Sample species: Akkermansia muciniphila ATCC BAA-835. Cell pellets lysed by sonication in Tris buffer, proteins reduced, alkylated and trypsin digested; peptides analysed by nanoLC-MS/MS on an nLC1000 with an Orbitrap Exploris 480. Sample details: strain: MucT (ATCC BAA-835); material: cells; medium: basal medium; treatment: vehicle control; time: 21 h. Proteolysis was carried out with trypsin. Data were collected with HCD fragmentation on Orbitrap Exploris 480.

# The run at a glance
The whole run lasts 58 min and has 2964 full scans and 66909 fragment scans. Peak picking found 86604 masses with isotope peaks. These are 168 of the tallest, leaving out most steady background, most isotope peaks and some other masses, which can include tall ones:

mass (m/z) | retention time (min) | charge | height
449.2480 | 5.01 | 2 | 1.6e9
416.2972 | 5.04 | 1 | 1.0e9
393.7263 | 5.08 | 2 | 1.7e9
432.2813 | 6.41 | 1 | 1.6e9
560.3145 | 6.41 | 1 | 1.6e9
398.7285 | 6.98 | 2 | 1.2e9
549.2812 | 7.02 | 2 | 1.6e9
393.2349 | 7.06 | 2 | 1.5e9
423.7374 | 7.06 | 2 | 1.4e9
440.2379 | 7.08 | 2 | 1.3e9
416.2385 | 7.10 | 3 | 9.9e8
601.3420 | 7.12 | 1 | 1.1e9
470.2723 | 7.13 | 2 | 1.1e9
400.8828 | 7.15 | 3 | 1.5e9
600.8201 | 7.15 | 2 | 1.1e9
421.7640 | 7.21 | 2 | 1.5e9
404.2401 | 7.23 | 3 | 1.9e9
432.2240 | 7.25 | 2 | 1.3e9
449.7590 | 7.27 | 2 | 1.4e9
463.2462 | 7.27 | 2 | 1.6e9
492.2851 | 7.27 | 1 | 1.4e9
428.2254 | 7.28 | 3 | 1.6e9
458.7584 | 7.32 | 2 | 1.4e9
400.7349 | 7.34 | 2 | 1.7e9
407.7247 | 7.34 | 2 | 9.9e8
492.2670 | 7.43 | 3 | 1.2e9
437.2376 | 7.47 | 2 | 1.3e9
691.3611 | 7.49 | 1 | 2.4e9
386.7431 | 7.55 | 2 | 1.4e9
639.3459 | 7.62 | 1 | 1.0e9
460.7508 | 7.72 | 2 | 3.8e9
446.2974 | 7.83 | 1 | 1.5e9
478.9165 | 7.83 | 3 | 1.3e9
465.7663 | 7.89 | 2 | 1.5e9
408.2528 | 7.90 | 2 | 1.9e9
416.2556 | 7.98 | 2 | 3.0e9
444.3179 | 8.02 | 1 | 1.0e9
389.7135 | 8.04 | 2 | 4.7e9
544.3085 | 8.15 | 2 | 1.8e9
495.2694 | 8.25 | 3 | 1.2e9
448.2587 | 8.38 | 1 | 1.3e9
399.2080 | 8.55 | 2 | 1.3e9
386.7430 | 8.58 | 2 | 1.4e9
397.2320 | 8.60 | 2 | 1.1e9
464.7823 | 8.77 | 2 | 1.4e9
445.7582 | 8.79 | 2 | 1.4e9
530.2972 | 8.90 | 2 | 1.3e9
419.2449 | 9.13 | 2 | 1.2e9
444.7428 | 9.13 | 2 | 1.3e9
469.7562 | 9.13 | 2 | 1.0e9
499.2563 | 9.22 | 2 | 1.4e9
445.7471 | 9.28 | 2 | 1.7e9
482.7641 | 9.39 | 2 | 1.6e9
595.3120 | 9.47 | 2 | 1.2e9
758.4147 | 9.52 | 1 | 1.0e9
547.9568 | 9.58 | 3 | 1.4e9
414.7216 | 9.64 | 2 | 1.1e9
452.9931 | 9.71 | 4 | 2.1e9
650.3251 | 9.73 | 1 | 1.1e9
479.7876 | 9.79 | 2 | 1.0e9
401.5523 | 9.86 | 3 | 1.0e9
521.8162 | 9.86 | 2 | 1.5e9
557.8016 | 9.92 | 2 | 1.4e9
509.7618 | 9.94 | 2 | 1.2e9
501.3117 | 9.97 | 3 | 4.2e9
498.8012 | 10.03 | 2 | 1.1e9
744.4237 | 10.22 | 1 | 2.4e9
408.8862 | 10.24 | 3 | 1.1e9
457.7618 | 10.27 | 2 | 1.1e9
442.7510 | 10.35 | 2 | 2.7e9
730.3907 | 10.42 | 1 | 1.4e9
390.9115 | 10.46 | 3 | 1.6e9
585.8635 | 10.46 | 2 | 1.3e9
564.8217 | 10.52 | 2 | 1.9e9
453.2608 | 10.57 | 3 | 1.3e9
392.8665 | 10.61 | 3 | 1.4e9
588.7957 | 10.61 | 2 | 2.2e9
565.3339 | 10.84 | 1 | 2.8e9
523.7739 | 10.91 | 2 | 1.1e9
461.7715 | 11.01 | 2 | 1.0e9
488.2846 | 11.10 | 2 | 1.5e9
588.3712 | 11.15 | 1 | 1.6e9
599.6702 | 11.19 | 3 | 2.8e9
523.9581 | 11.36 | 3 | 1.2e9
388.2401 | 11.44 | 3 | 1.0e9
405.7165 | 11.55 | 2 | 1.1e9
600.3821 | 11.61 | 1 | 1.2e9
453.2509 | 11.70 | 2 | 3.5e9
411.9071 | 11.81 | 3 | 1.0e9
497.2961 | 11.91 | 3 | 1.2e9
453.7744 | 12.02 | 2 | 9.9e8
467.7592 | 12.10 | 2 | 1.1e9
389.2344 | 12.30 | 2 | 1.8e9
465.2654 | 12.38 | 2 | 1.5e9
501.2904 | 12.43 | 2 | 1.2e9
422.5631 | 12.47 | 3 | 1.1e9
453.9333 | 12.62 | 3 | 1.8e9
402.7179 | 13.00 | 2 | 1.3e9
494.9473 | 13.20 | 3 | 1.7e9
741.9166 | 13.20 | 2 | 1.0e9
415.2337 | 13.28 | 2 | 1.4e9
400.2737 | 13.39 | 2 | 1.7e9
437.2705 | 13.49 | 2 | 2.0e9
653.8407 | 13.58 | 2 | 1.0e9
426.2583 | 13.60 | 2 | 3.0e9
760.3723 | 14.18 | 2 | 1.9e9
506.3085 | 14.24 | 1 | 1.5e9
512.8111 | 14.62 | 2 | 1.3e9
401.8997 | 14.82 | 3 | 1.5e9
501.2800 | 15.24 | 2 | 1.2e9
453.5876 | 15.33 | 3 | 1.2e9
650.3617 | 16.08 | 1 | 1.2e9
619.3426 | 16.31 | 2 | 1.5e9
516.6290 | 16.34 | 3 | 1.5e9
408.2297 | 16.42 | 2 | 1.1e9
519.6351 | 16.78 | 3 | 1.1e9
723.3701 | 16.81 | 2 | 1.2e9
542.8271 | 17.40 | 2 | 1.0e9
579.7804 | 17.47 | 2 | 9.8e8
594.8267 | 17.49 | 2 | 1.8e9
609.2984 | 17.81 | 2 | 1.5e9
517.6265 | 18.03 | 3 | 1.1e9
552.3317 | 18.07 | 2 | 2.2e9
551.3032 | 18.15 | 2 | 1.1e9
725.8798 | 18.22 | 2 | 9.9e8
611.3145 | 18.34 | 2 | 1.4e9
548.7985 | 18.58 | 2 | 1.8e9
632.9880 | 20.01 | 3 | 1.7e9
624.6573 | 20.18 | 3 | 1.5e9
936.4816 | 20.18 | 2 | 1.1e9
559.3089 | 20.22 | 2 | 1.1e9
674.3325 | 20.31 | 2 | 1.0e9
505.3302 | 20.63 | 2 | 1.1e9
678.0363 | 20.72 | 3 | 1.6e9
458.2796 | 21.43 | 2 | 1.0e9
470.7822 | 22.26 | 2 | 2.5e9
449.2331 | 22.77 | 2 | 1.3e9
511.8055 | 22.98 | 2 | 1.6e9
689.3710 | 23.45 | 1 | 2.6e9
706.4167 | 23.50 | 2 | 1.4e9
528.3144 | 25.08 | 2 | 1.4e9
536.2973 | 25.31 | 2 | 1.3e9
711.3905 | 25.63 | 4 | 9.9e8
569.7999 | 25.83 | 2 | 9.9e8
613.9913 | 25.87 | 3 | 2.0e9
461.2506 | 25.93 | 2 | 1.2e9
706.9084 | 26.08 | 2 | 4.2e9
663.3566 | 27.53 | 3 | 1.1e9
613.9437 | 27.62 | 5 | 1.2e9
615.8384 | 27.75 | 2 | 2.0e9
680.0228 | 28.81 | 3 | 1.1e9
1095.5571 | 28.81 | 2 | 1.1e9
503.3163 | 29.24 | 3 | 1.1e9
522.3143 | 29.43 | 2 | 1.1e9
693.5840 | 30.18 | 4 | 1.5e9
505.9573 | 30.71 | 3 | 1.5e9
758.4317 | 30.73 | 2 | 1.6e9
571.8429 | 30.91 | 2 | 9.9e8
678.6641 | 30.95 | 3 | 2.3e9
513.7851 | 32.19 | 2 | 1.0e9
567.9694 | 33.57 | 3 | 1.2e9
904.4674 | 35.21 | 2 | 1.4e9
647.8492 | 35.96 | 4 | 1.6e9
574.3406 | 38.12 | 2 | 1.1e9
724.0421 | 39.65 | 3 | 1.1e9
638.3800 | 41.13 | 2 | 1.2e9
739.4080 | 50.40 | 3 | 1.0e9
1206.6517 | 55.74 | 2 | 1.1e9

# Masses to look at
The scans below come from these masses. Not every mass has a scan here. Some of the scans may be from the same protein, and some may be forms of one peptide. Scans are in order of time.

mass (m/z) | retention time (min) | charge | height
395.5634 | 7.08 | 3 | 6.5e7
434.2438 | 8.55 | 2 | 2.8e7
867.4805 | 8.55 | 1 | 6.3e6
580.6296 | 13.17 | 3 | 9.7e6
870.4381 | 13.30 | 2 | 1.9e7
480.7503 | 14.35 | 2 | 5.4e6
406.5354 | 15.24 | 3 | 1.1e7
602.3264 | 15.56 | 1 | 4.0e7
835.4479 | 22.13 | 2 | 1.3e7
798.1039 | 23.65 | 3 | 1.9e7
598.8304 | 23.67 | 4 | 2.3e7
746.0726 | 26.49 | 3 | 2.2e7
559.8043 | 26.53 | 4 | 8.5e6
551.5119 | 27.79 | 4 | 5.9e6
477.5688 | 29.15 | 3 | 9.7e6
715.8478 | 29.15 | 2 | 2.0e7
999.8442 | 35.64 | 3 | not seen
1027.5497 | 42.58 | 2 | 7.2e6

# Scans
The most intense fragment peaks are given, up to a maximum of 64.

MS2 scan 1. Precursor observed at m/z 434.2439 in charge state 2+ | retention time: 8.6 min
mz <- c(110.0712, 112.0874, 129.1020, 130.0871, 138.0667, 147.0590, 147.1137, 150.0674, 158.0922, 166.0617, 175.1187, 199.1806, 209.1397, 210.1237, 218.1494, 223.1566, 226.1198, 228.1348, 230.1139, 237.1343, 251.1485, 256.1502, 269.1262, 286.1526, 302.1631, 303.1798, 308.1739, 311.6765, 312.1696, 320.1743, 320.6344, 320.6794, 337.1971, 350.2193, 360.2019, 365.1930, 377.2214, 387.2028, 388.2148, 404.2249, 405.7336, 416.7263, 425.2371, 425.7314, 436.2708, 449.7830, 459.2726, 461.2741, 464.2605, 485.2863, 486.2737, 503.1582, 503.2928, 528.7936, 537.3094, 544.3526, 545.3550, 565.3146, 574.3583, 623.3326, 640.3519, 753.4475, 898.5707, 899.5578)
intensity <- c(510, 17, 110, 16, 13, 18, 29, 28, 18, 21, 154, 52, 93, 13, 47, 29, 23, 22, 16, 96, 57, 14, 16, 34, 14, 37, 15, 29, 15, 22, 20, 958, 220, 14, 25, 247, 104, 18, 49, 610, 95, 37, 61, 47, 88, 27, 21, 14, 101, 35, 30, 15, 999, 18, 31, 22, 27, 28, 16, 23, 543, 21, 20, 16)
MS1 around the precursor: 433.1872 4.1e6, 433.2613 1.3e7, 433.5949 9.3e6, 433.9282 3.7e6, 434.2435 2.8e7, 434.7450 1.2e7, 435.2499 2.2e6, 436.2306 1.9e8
Assigned peaks: 503.2928 is y(4), 320.6794 is y(5) 2+, 404.2249 is y(3), 640.3519 is y(5), 110.0712 is H immonium, 365.1930 is b(4), 337.1971 is a(4), 175.1187 is y(1), 377.2214 is y(6) 2+, 464.2605 is b(5), 237.1343 is int. HV, 405.7336 is y(7) 2+, 209.1397 is int. HV-CO, 425.2371 is p-H2O 2+, 251.1485 is int. LH, 425.7314 is p-NH3 2+, 303.1798 is y(2), 485.2863 is y(4)-H2O, 286.1526 is y(2)-NH3, 311.6765 is y(5)-H2O 2+, 223.1566 is int. LH-CO, 565.3146 is b(6), 228.1348 is b(3), 158.0922 is y(1)-NH3, 387.2028 is y(3)-NH3, 112.0874 is R-NH3 immonium, 230.1139 is int. TQ, 308.1739 is int. GLH, 312.1696 is y(5)-NH3 2+, 350.2193 is int. LHV, 210.1237 is b(3)-H2O
Best candidate: GGLHVTQR
Assignment confidence: very high
Protein: Putative substrate-binding protein of aliphatic sulfonate ABC transporter (Amuc_0409, B2UND5)

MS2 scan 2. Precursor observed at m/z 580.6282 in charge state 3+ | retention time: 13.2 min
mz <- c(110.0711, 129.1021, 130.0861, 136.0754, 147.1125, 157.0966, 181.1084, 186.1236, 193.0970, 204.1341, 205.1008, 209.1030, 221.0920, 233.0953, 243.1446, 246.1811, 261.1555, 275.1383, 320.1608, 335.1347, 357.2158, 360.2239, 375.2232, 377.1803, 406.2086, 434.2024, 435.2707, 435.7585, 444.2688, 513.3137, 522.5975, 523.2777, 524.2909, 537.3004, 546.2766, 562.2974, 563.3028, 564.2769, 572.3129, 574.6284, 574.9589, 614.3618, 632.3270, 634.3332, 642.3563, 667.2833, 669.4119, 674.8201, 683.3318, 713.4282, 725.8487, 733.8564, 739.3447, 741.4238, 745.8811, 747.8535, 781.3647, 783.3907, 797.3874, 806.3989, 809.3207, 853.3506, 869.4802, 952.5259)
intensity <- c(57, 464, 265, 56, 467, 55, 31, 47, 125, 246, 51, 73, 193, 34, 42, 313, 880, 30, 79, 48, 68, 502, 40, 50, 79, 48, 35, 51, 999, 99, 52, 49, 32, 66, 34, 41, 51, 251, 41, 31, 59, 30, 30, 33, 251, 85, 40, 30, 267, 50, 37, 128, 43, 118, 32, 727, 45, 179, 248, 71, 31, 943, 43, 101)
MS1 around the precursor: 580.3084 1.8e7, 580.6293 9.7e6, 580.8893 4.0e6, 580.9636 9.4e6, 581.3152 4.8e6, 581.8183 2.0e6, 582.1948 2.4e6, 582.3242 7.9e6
Assigned peaks: 444.2688 is y(7) 2+, 853.3506 is b(7), 747.8535 is b(12) 2+, 147.1125 is y(1), 129.1021 is y(1)-H2O, 246.1811 is y(2), 683.3318 is b(11) 2+, 130.0861 is y(1)-NH3, 797.3874 is b(13) 2+, 741.4238 is y(6)-H2O, 513.3137 is int. DKRL, 667.2833 is b(5), 357.2158 is y(3)-H2O, 537.3004 is y(9) 2+, 574.9589 is p-NH3 3+, 136.0754 is Y immonium, 205.1008 is a(2), 435.7585 is y(7)-NH3 2+, 739.3447 is b(12)-NH3 2+, 375.2232 is y(3), 233.0953 is b(2), 745.8811 is y(12)-NH3 2+, 574.6284 is p-H2O 3+, 674.8201 is b(11)-NH3 2+
Best candidate: TMYRDADKRLDEVK
Assignment confidence: high
Protein: Exopolysaccharide biosynthesis polyprenyl glycosylphosphotransferase (Amuc_0968, B2UQR5)

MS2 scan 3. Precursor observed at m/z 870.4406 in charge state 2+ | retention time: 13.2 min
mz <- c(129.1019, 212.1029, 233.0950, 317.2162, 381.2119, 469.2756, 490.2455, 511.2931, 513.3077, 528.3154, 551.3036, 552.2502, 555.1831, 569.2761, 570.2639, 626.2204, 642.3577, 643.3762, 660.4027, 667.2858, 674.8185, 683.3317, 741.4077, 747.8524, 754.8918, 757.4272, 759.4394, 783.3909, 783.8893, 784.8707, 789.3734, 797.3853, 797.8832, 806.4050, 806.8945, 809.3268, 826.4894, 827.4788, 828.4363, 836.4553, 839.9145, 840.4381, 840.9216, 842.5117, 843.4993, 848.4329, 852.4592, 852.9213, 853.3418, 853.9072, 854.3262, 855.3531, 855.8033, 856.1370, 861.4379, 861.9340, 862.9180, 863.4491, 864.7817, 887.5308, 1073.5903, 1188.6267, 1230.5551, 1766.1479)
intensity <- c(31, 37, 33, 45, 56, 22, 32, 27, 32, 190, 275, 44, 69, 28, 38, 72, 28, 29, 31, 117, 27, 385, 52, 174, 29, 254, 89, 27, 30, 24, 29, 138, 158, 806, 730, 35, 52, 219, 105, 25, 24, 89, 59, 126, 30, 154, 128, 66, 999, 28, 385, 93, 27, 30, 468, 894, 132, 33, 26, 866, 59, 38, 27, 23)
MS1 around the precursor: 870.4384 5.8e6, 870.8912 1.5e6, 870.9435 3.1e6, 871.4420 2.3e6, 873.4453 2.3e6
Same neutral mass as scan 2, at another charge and at about the same time. The peaks in common include that scan's b(2), b(5), b(7), b(11) 2+, b(12) 2+ and b(13) 2+.
Assigned peaks: 853.3418 is b(7), 861.9340 is p-NH3 2+, 887.5308 is y(7), 861.4379 is p-H2O 2+, 683.3317 is b(11) 2+, 747.8524 is b(12) 2+, 797.8832 is b(13) 2+ isotope, 797.3853 is b(13) 2+, 667.2858 is b(5), 759.4394 is y(6), 1073.5903 is y(9), 1188.6267 is y(10), 233.0950 is b(2), 490.2455 is y(4), 129.1019 is y(1)-H2O, 569.2761 is b(9) 2+, 674.8185 is b(11)-NH3 2+
Best candidate: TMYRDADKRLDEVK
Assignment confidence: very high
Protein: Exopolysaccharide biosynthesis polyprenyl glycosylphosphotransferase (Amuc_0968, B2UQR5)

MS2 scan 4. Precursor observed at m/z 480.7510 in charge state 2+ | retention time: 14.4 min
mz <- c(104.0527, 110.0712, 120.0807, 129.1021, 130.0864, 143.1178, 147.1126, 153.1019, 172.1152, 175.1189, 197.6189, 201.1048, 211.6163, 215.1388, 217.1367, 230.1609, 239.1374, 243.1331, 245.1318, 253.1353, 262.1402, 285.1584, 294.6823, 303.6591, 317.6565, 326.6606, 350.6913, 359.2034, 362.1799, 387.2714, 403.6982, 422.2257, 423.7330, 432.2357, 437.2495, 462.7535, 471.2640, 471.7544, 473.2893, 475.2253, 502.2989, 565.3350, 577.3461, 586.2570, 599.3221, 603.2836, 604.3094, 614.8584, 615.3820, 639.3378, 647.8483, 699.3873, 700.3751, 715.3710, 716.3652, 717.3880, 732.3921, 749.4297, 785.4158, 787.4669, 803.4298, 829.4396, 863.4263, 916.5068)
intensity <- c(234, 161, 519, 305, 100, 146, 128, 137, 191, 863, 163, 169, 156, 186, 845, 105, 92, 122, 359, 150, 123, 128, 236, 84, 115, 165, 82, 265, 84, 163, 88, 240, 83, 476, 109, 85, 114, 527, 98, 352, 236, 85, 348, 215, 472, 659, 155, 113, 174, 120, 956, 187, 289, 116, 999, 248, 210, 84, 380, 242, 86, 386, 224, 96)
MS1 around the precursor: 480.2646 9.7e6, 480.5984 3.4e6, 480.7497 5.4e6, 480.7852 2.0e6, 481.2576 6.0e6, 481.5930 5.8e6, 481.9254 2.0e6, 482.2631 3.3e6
Assigned peaks: 716.3652 is y(6), 175.1189 is y(1), 217.1367 is a(2), 603.2836 is y(5), 245.1318 is b(2), 475.2253 is y(4), 104.0527 is M immonium, 586.2570 is y(5)-NH3
Best candidate: MLIQNADR
Assignment confidence: very high
Protein: Exopolysaccharide biosynthesis polyprenyl glycosylphosphotransferase (Amuc_0968, B2UQR5)
Looks chimeric with: RAGHTEATIDLVR/3 at m/z 480.26, with 387.2714 is y(3), 422.2257 is b(4), 502.2989 is y(4), 615.3820 is y(5), 787.4669 is y(7), 916.5068 is y(8)

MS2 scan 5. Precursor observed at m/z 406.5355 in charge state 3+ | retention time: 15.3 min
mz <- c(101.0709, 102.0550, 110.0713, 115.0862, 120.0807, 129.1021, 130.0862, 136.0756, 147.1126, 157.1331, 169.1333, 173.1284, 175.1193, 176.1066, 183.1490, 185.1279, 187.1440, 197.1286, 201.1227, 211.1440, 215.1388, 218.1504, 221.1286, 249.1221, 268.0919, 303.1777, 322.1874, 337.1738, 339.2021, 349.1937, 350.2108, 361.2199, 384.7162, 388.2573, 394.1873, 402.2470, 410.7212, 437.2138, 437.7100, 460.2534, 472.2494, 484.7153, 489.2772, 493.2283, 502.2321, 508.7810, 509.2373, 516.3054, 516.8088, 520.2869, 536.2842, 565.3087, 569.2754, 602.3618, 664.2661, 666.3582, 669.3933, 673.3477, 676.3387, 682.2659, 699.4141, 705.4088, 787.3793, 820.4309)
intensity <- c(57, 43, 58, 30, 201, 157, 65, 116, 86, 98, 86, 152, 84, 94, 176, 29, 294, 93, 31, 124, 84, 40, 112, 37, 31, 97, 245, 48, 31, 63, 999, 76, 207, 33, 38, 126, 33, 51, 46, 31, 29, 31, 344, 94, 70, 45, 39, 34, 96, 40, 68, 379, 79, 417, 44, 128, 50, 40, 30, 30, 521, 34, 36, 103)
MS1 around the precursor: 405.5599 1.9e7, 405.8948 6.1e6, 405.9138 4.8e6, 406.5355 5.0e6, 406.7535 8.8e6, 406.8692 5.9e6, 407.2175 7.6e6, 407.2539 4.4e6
Assigned peaks: 187.1440 is a(2), 322.1874 is y(2), 120.0807 is F immonium, 493.2283 is y(8)-H2O 2+, 197.1286 is b(2)-H2O, 215.1388 is b(2), 175.1193 is y(1), 502.2321 is y(8) 2+, 536.2842 is y(4), 110.0713 is H immonium, 437.2138 is y(3), 337.1738 is y(5) 2+, 437.7100 is y(7) 2+, 102.0550 is E immonium, 673.3477 is y(5), 787.3793 is y(6)
Best candidate: TLESNHVDFR
Assignment confidence: very high
Protein: Exopolysaccharide biosynthesis polyprenyl glycosylphosphotransferase (Amuc_0968, B2UQR5)

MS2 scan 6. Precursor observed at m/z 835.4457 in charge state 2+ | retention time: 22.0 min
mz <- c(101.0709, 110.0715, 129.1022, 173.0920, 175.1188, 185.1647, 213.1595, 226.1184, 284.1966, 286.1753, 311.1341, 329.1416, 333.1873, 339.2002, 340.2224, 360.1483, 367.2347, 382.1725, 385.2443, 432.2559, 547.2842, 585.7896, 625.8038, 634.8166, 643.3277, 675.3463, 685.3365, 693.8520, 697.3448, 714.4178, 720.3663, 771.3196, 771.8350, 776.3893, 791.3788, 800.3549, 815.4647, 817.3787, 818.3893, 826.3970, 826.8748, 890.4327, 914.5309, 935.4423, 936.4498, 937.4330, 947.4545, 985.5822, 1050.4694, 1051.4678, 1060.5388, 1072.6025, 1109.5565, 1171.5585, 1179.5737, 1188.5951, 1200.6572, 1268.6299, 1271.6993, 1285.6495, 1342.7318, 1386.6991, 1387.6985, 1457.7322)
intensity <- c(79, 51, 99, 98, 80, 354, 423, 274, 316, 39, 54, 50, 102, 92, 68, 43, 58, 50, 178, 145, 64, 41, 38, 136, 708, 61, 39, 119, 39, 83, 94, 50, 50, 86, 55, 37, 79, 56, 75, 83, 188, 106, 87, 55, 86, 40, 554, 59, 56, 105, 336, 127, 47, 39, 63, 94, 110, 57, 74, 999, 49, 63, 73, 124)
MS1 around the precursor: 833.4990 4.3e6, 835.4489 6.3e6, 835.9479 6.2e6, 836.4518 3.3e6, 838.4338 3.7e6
Assigned peaks: 1285.6495 is y(12), 643.3277 is y(12) 2+, 947.4545 is y(9), 213.1595 is b(2), 185.1647 is a(2), 1060.5388 is y(10), 284.1966 is b(3), 226.1184 is int. PQ, 385.2443 is b(4), 432.2559 is y(4), 634.8166 is y(12)-NH3 2+, 1457.7322 is y(14), 693.8520 is y(13) 2+, 890.4327 is y(8), 333.1873 is y(3), 173.0920 is int. AT, 1188.5951 is y(11), 720.3663 is y(14)-H2O 2+, 339.2002 is int. PQL, 776.3893 is y(7), 175.1188 is y(1), 101.0709 is Q immonium, 1387.6985 is y(13) isotope, 547.2842 is y(5), 1386.6991 is y(13), 675.3463 is y(6), 367.2347 is b(4)-H2O, 1268.6299 is y(12)-NH3, 685.3365 is y(13)-NH3 2+, 286.1753 is int. IAT
Best candidate: VIATPQLGNTQDVSAR
Assignment confidence: very high
Protein: Putative substrate-binding protein of aliphatic sulfonate ABC transporter (Amuc_0409, B2UND5)
Looks chimeric with: EAQAAQSAVTPVLETR/2 at m/z 835.94, with 714.4178 is y(6), 815.4647 is y(7), 914.5309 is y(8), 1072.6025 is y(10), 1200.6572 is y(11), 1271.6993 is y(12), 1342.7318 is y(13)

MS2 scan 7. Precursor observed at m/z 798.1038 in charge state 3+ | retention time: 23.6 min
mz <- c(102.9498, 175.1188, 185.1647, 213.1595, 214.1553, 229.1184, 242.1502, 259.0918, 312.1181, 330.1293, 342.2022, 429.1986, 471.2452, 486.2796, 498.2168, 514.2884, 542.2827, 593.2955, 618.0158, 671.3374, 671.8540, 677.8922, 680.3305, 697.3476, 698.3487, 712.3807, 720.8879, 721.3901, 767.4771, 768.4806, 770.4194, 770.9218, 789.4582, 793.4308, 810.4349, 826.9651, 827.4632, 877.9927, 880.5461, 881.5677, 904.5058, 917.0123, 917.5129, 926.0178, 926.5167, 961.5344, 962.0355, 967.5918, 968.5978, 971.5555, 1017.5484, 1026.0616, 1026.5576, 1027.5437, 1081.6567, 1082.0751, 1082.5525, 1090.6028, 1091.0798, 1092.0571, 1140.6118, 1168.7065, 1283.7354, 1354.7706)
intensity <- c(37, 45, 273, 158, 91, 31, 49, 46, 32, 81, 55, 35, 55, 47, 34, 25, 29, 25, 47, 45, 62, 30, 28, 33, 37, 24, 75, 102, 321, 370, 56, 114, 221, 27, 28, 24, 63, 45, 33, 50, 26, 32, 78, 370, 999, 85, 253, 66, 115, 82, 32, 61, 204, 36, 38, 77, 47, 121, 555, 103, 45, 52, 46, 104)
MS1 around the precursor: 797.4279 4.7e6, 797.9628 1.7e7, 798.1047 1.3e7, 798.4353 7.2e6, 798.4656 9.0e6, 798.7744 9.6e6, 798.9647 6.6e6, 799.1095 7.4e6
Assigned peaks: 926.0178 is y(16) 2+, 185.1647 is a(2), 213.1595 is b(2), 721.3901 is y(12) 2+ isotope, 961.5344 is y(17) 2+, 971.5555 is y(7), 330.1293 is int. EEA, 720.8879 is y(12) 2+, 1026.0616 is y(18) 2+, 770.4194 is y(13) 2+, 342.2022 is b(3), 471.2452 is b(4), 486.2796 is y(7) 2+, 175.1188 is y(1), 429.1986 is int. VEEA, 1017.5484 is y(18)-NH3 2+, 312.1181 is int. EEA-H2O, 917.0123 is y(16)-H2O 2+, 542.2827 is b(5), 514.2884 is a(5), 712.3807 is y(12)-NH3 2+, 826.9651 is y(14) 2+
Best candidate: LVEEAPTLVVGTPDHVKEFRR
Assignment confidence: high
Protein: Exopolysaccharide biosynthesis polyprenyl glycosylphosphotransferase (Amuc_0968, B2UQR5)

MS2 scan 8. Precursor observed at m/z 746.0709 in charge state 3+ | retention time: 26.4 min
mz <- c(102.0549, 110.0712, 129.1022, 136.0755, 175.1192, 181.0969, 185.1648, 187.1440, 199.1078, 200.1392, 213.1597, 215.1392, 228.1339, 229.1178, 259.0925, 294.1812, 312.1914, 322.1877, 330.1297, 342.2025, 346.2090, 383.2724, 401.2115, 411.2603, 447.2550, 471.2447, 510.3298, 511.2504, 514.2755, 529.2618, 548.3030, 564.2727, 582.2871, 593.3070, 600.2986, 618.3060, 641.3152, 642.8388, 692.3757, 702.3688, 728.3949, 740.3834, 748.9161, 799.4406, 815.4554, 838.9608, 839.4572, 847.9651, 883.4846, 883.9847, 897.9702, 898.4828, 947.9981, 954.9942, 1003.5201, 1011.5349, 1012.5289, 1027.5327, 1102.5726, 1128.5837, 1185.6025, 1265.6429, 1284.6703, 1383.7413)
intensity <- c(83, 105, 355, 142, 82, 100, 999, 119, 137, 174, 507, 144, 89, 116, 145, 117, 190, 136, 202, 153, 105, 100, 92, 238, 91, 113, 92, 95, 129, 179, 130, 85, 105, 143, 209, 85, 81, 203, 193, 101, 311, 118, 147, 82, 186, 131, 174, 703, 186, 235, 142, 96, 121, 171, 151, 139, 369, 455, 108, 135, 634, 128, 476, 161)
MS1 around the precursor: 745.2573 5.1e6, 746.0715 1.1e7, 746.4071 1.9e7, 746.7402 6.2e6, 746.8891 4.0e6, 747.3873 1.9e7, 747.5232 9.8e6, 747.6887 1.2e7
Against scan 7, the neutral mass is about 156.10 Da lighter. The peaks in common include that scan's b(2), b(3), b(4) and y(1). Shifted by that mass, divided by the ion's charge: that scan's y(7) to 815.4554 (y(6) here), y(12) 2+ to 642.8388 (y(11) 2+ here), y(13) 2+ to 692.3757 (y(12) 2+ here), y(14) 2+ to 748.9161 (y(13) 2+ here), y(16) 2+ to 847.9651 (y(15) 2+ here).
Assigned peaks: 185.1648 is a(2), 847.9651 is y(15) 2+, 1185.6025 is y(10), 213.1597 is b(2), 1284.6703 is y(11), 1027.5327 is y(8), 1012.5289 is y(18) 2+, 411.2603 is int. PTLV, 883.9847 is y(16) 2+ isotope, 642.8388 is y(11) 2+, 330.1297 is int. EEA, 692.3757 is y(12) 2+, 312.1914 is int. PTL, 815.4554 is y(6), 883.4846 is y(16) 2+, 839.4572 is y(15)-NH3 2+, 1383.7413 is y(12), 342.2025 is b(3), 1003.5201 is y(18)-H2O 2+, 748.9161 is y(13) 2+, 259.0925 is int. EE, 215.1392 is int. TL, 593.3070 is y(10) 2+, 199.1078 is int. PT, 322.1877 is y(2), 1128.5837 is y(9), 838.9608 is y(15)-H2O 2+, 514.2755 is y(8) 2+, 947.9981 is y(17) 2+, 187.1440 is int. TL-CO, 740.3834 is b(7), 294.1812 is int. PTL-H2O, 229.1178 is int. VE, 471.2447 is b(4), 110.0712 is H immonium, 181.0969 is int. PT-H2O, 510.3298 is int. PTLVV, 102.0549 is E immonium, 175.1192 is y(1), 799.4406 is y(14) 2+
Best candidate: LVEEAPTLVVGTPDHVKEFR
Assignment confidence: very high
Protein: Exopolysaccharide biosynthesis polyprenyl glycosylphosphotransferase (Amuc_0968, B2UQR5)

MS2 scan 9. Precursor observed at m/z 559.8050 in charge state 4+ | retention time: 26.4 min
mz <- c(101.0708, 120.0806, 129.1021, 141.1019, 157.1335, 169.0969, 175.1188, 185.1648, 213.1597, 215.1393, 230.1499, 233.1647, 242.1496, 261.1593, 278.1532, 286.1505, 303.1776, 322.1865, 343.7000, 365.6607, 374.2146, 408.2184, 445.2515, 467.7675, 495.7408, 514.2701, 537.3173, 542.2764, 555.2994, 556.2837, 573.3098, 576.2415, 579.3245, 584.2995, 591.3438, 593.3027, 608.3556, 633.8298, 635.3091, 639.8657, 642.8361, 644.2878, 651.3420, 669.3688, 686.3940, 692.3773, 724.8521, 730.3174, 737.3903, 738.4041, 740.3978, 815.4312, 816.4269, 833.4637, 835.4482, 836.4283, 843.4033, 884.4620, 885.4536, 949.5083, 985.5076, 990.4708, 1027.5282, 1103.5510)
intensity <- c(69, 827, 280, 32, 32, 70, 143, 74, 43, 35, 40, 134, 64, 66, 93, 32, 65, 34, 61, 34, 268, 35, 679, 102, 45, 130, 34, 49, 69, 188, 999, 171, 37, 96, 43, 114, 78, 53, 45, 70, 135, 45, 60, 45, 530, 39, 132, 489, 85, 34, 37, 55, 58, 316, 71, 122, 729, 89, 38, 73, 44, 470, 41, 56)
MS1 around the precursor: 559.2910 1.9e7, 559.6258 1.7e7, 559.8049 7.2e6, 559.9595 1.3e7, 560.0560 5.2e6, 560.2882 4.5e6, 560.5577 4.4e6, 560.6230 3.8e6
Same neutral mass as scan 8, in a different charge state and at about the same time. The peaks in common include scan 8's b(2), y(1), y(2), y(8), y(8) 2+, y(10) 2+, y(11) 2+ and y(12) 2+.
Assigned peaks: 120.0806 is F immonium, 556.2837 is y(9)-NH3 2+, 175.1188 is y(1), 642.8361 is y(11) 2+, 514.2701 is y(8) 2+, 593.3027 is y(10) 2+, 584.2995 is y(10)-H2O 2+, 185.1648 is a(2), 949.5083 is b(18)-NH3 2+, 835.4482 is b(8)-H2O, 555.2994 is p-H2O 4+, 633.8298 is y(11)-H2O 2+, 542.2764 is b(5), 213.1597 is b(2), 1027.5282 is y(8), 692.3773 is y(12) 2+, 740.3978 is y(13)-NH3 2+, 579.3245 is y(4), 322.1865 is y(2)
Best candidate: LVEEAPTLVVGTPDHVKEFR
Assignment confidence: high
Protein: Exopolysaccharide biosynthesis polyprenyl glycosylphosphotransferase (Amuc_0968, B2UQR5)

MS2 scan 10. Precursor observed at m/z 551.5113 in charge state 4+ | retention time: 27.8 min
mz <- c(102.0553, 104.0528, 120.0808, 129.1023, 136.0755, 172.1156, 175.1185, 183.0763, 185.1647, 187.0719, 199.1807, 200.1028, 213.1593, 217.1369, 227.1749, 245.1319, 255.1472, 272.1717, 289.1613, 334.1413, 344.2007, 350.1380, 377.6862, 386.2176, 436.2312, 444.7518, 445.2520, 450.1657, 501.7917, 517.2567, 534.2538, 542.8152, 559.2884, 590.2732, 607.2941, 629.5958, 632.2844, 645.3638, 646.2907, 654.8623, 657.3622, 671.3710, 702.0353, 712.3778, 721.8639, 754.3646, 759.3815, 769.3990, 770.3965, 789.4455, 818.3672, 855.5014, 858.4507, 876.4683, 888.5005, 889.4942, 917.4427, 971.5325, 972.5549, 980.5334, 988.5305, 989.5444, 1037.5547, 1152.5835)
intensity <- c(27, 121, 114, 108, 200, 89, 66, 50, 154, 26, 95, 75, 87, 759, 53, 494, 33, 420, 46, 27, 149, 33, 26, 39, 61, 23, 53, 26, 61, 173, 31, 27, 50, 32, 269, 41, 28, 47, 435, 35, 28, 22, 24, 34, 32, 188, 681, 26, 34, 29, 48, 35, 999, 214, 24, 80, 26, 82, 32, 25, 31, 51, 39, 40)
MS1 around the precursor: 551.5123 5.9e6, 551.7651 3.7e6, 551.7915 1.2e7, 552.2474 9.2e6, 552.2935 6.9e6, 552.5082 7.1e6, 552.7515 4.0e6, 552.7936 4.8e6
Assigned peaks: 272.1717 is y(2), 876.4683 is y(7)-H2O, 136.0755 is Y immonium, 104.0528 is M immonium, 120.0808 is F immonium, 200.1028 is b(2), 175.1185 is y(1), 183.0763 is b(2)-NH3, 654.8623 is y(11) 2+, 712.3778 is y(12) 2+, 255.1472 is y(2)-NH3, 102.0553 is E immonium
Best candidate: AQYGNDMDGPIFKLEHDPR
Assignment confidence: high
Protein: Exopolysaccharide biosynthesis polyprenyl glycosylphosphotransferase (Amuc_0968, B2UQR5)
Looks chimeric with: MIVIEMNPR/2 at m/z 551.79, with 245.1319 is b(2), 344.2007 is b(3), 386.2176 is y(3), 517.2567 is y(4), 759.3815 is y(6), 858.4507 is y(7), 971.5325 is y(8)

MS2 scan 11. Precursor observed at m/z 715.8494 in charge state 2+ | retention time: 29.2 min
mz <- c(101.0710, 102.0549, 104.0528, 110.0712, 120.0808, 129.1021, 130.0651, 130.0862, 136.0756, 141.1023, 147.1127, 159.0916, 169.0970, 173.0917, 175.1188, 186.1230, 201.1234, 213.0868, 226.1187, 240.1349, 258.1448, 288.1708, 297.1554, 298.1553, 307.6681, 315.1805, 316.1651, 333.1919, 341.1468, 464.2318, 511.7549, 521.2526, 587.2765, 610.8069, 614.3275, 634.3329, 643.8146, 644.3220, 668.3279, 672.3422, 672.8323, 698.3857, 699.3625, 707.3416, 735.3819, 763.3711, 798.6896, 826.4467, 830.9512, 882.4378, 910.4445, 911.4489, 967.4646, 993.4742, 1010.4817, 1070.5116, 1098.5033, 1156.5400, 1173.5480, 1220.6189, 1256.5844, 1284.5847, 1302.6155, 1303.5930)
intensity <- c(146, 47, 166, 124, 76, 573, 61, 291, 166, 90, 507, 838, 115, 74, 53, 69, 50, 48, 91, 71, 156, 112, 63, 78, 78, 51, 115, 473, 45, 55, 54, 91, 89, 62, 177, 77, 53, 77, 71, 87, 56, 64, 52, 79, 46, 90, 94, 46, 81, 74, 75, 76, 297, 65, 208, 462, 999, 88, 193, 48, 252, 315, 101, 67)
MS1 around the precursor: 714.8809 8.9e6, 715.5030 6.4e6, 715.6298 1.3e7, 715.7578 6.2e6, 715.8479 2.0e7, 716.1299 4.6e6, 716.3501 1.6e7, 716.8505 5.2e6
Assigned peaks: 1098.5033 is b(10), 159.0916 is W immonium, 129.1021 is y(1)-H2O, 147.1127 is y(1), 333.1919 is y(2), 1070.5116 is a(10), 1284.5847 is b(11), 967.4646 is b(9), 130.0862 is y(1)-NH3, 1256.5844 is a(11), 1010.4817 is y(8), 1173.5480 is y(9), 136.0756 is Y immonium, 104.0528 is M immonium, 258.1448 is b(3), 316.1651 is y(2)-NH3, 521.2526 is y(4), 763.3711 is b(7), 587.2765 is y(9) 2+, 1156.5400 is y(9)-NH3, 707.3416 is p-NH3 2+, 644.3220 is y(10) 2+ isotope, 634.3329 is b(6), 911.4489 is b(8) isotope, 120.0808 is F immonium, 910.4445 is b(8), 668.3279 is y(5), 240.1349 is b(3)-H2O, 993.4742 is y(8)-NH3, 464.2318 is y(3), 643.8146 is y(10) 2+, 315.1805 is y(2)-H2O, 102.0549 is E immonium, 735.3819 is a(7)
Best candidate: SGLYGREFGMWK
Assignment confidence: very high
Protein: Exopolysaccharide biosynthesis polyprenyl glycosylphosphotransferase (Amuc_0968, B2UQR5)

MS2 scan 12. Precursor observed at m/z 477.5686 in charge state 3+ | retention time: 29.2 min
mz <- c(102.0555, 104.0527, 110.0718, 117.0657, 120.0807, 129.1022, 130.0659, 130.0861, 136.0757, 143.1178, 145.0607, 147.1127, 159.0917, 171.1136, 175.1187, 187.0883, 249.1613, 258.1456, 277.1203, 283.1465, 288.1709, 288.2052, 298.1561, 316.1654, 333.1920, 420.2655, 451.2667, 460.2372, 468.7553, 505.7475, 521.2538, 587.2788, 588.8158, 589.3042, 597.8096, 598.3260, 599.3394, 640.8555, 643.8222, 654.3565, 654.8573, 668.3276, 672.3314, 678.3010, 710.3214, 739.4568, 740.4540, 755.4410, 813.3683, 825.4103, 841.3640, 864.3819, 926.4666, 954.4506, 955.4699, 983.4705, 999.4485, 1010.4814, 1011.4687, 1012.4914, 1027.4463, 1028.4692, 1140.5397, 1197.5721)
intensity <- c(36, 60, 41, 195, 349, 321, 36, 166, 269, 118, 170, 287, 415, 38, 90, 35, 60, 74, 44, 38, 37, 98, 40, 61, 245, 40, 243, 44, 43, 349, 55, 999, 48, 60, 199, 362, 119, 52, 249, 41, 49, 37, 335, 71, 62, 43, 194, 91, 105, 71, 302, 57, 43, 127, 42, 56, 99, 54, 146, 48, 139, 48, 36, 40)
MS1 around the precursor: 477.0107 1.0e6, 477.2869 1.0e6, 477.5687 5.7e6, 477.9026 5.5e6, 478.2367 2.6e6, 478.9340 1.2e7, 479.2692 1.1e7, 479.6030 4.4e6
The same neutral mass as scan 11, in a different charge state and at about the same time. The peaks in common include that scan's b(3), y(1), y(2), y(4), y(5), y(8), y(9) 2+ and y(10) 2+.
Assigned peaks: 587.2788 is y(9) 2+, 159.0917 is W immonium, 120.0807 is F immonium, 505.7475 is y(8) 2+, 672.3314 is y(11) 2+, 129.1022 is y(1)-H2O, 147.1127 is y(1), 136.0757 is Y immonium, 643.8222 is y(10) 2+, 333.1920 is y(2), 117.0657 is a(2), 145.0607 is b(2), 130.0861 is y(1)-NH3, 143.1178 is int. GL-CO, 258.1456 is b(3), 316.1654 is y(2)-NH3, 104.0527 is M immonium, 521.2538 is y(4), 1010.4814 is y(8), 277.1203 is int. EF, 171.1136 is int. GL, 668.3276 is y(5), 102.0555 is E immonium
Best candidate: SGLYGREFGMWK
Assignment confidence: very high
Protein: Exopolysaccharide biosynthesis polyprenyl glycosylphosphotransferase (Amuc_0968, B2UQR5)

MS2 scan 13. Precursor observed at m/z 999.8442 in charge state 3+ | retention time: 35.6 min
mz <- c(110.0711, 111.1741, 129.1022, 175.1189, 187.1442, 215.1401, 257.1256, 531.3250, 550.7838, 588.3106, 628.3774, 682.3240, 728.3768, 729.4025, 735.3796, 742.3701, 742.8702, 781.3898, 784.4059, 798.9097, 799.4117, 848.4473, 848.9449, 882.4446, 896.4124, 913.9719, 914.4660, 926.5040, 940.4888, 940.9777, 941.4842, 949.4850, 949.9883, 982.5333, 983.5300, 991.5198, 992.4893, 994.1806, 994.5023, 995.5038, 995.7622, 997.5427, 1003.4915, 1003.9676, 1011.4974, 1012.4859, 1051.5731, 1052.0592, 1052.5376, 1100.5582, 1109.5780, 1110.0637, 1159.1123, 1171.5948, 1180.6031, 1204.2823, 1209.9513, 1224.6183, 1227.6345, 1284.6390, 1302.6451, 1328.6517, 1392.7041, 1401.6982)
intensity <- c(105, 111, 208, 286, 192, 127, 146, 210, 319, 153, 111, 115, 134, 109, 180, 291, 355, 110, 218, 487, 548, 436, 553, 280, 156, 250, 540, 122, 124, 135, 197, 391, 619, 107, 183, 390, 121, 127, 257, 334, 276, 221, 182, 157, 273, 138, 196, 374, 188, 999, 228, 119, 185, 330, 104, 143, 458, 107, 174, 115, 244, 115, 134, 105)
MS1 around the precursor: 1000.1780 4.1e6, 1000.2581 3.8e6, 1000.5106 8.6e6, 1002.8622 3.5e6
Assigned peaks: 1100.5582 is y(10), 949.9883 is b(17) 2+ isotope, 848.9449 is b(15) 2+ isotope, 799.4117 is b(14) 2+ isotope, 914.4660 is b(16) 2+ isotope, 798.9097 is b(14) 2+, 848.4473 is b(15) 2+, 949.4850 is b(17) 2+, 742.8702 is b(13) 2+ isotope, 1171.5948 is y(11), 550.7838 is y(10) 2+, 742.3701 is b(13) 2+, 175.1189 is y(1), 913.9719 is b(16) 2+, 1302.6451 is y(12), 531.3250 is y(5), 941.4842 is b(17)-NH3 2+ isotope, 1051.5731 is y(19) 2+, 187.1442 is a(2), 896.4124 is b(8), 940.9777 is b(17)-NH3 2+, 994.1806 is p-NH3 3+, 215.1401 is b(2), 940.4888 is b(17)-H2O 2+, 682.3240 is b(6), 1284.6390 is y(12)-H2O, 781.3898 is b(7), 110.0711 is H immonium, 1401.6982 is y(13)
Best candidate: TLESNHVDFRNGLLVMAPEEVDSAVVR
Assignment confidence: high
Protein: Exopolysaccharide biosynthesis polyprenyl glycosylphosphotransferase (Amuc_0968, B2UQR5)

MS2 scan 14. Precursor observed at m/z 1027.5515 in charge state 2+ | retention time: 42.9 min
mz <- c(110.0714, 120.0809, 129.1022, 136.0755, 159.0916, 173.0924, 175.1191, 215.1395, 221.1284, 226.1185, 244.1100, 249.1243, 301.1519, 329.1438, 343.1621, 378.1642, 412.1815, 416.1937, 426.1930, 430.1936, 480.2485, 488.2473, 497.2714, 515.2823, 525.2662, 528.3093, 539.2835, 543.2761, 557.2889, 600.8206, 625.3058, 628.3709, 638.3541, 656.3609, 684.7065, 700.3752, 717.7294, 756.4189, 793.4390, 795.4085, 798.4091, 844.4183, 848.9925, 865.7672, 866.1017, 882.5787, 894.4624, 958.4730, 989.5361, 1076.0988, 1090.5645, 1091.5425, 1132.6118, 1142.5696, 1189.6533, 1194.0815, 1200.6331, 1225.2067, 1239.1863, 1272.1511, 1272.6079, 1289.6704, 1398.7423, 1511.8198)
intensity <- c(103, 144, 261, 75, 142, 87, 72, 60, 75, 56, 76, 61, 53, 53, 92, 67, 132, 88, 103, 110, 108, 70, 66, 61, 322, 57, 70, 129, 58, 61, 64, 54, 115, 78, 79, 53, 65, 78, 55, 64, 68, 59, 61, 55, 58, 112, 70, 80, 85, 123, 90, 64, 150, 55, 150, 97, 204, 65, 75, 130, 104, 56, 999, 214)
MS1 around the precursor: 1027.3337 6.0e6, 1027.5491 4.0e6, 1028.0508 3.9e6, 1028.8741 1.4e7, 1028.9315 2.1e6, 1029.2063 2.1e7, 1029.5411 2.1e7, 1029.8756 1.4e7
Assigned peaks: 1398.7423 is y(12), 525.2662 is b(6)-H2O, 1511.8198 is y(13), 1200.6331 is y(10), 120.0809 is F immonium, 412.1815 is b(5)-H2O, 543.2761 is b(6), 638.3541 is b(7)-H2O, 430.1936 is b(5), 989.5361 is y(8), 756.4189 is y(13) 2+, 656.3609 is b(7), 175.1191 is y(1), 515.2823 is a(6), 600.8206 is y(10) 2+, 215.1395 is int. TI, 329.1438 is b(4), 301.1519 is a(4)
Best candidate: GGDVTILPTPNPEQLSLFR
Assignment confidence: high
Protein: Putative substrate-binding protein of aliphatic sulfonate ABC transporter (Amuc_0409, B2UND5)

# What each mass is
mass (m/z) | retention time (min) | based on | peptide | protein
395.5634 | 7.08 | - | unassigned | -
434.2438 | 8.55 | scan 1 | GGLHVTQR | Putative substrate-binding protein of aliphatic sulfonate ABC transporter (B2UND5)
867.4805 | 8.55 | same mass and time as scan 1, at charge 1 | GGLHVTQR | Putative substrate-binding protein of aliphatic sulfonate ABC transporter (B2UND5)
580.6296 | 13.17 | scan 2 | TMYRDADKRLDEVK | Exopolysaccharide biosynthesis polyprenyl glycosylphosphotransferase (B2UQR5)
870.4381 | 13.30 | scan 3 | TMYRDADKRLDEVK | Exopolysaccharide biosynthesis polyprenyl glycosylphosphotransferase (B2UQR5)
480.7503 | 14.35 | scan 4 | MLIQNADR | Exopolysaccharide biosynthesis polyprenyl glycosylphosphotransferase (B2UQR5)
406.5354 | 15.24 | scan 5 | TLESNHVDFR | Exopolysaccharide biosynthesis polyprenyl glycosylphosphotransferase (B2UQR5)
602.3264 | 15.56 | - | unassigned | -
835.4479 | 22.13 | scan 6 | VIATPQLGNTQDVSAR | Putative substrate-binding protein of aliphatic sulfonate ABC transporter (B2UND5)
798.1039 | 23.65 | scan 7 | LVEEAPTLVVGTPDHVKEFRR | Exopolysaccharide biosynthesis polyprenyl glycosylphosphotransferase (B2UQR5)
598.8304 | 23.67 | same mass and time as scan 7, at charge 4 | LVEEAPTLVVGTPDHVKEFRR | Exopolysaccharide biosynthesis polyprenyl glycosylphosphotransferase (B2UQR5)
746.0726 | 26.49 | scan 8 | LVEEAPTLVVGTPDHVKEFR | Exopolysaccharide biosynthesis polyprenyl glycosylphosphotransferase (B2UQR5)
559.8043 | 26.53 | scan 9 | LVEEAPTLVVGTPDHVKEFR | Exopolysaccharide biosynthesis polyprenyl glycosylphosphotransferase (B2UQR5)
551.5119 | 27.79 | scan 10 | AQYGNDMDGPIFKLEHDPR | Exopolysaccharide biosynthesis polyprenyl glycosylphosphotransferase (B2UQR5)
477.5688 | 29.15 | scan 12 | SGLYGREFGMWK | Exopolysaccharide biosynthesis polyprenyl glycosylphosphotransferase (B2UQR5)
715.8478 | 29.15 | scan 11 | SGLYGREFGMWK | Exopolysaccharide biosynthesis polyprenyl glycosylphosphotransferase (B2UQR5)
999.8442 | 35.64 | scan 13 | TLESNHVDFRNGLLVMAPEEVDSAVVR | Exopolysaccharide biosynthesis polyprenyl glycosylphosphotransferase (B2UQR5)
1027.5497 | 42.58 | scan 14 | GGDVTILPTPNPEQLSLFR | Putative substrate-binding protein of aliphatic sulfonate ABC transporter (B2UND5)

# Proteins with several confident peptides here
- Scans 1, 6 and 14: 3 peptides of Putative substrate-binding protein of aliphatic sulfonate ABC transporter (Amuc_0409, B2UND5). These scans cover residues 149-164 and 170-196 of its 348 residues.
- Scans 2, 3, 4, 5, 7, 8, 9, 10, 11, 12 and 13: 8 peptides of Exopolysaccharide biosynthesis polyprenyl glycosylphosphotransferase (Amuc_0968, B2UQR5). These scans cover residues 1-8, 136-183, 302-313 and 316-348 of its 458 residues.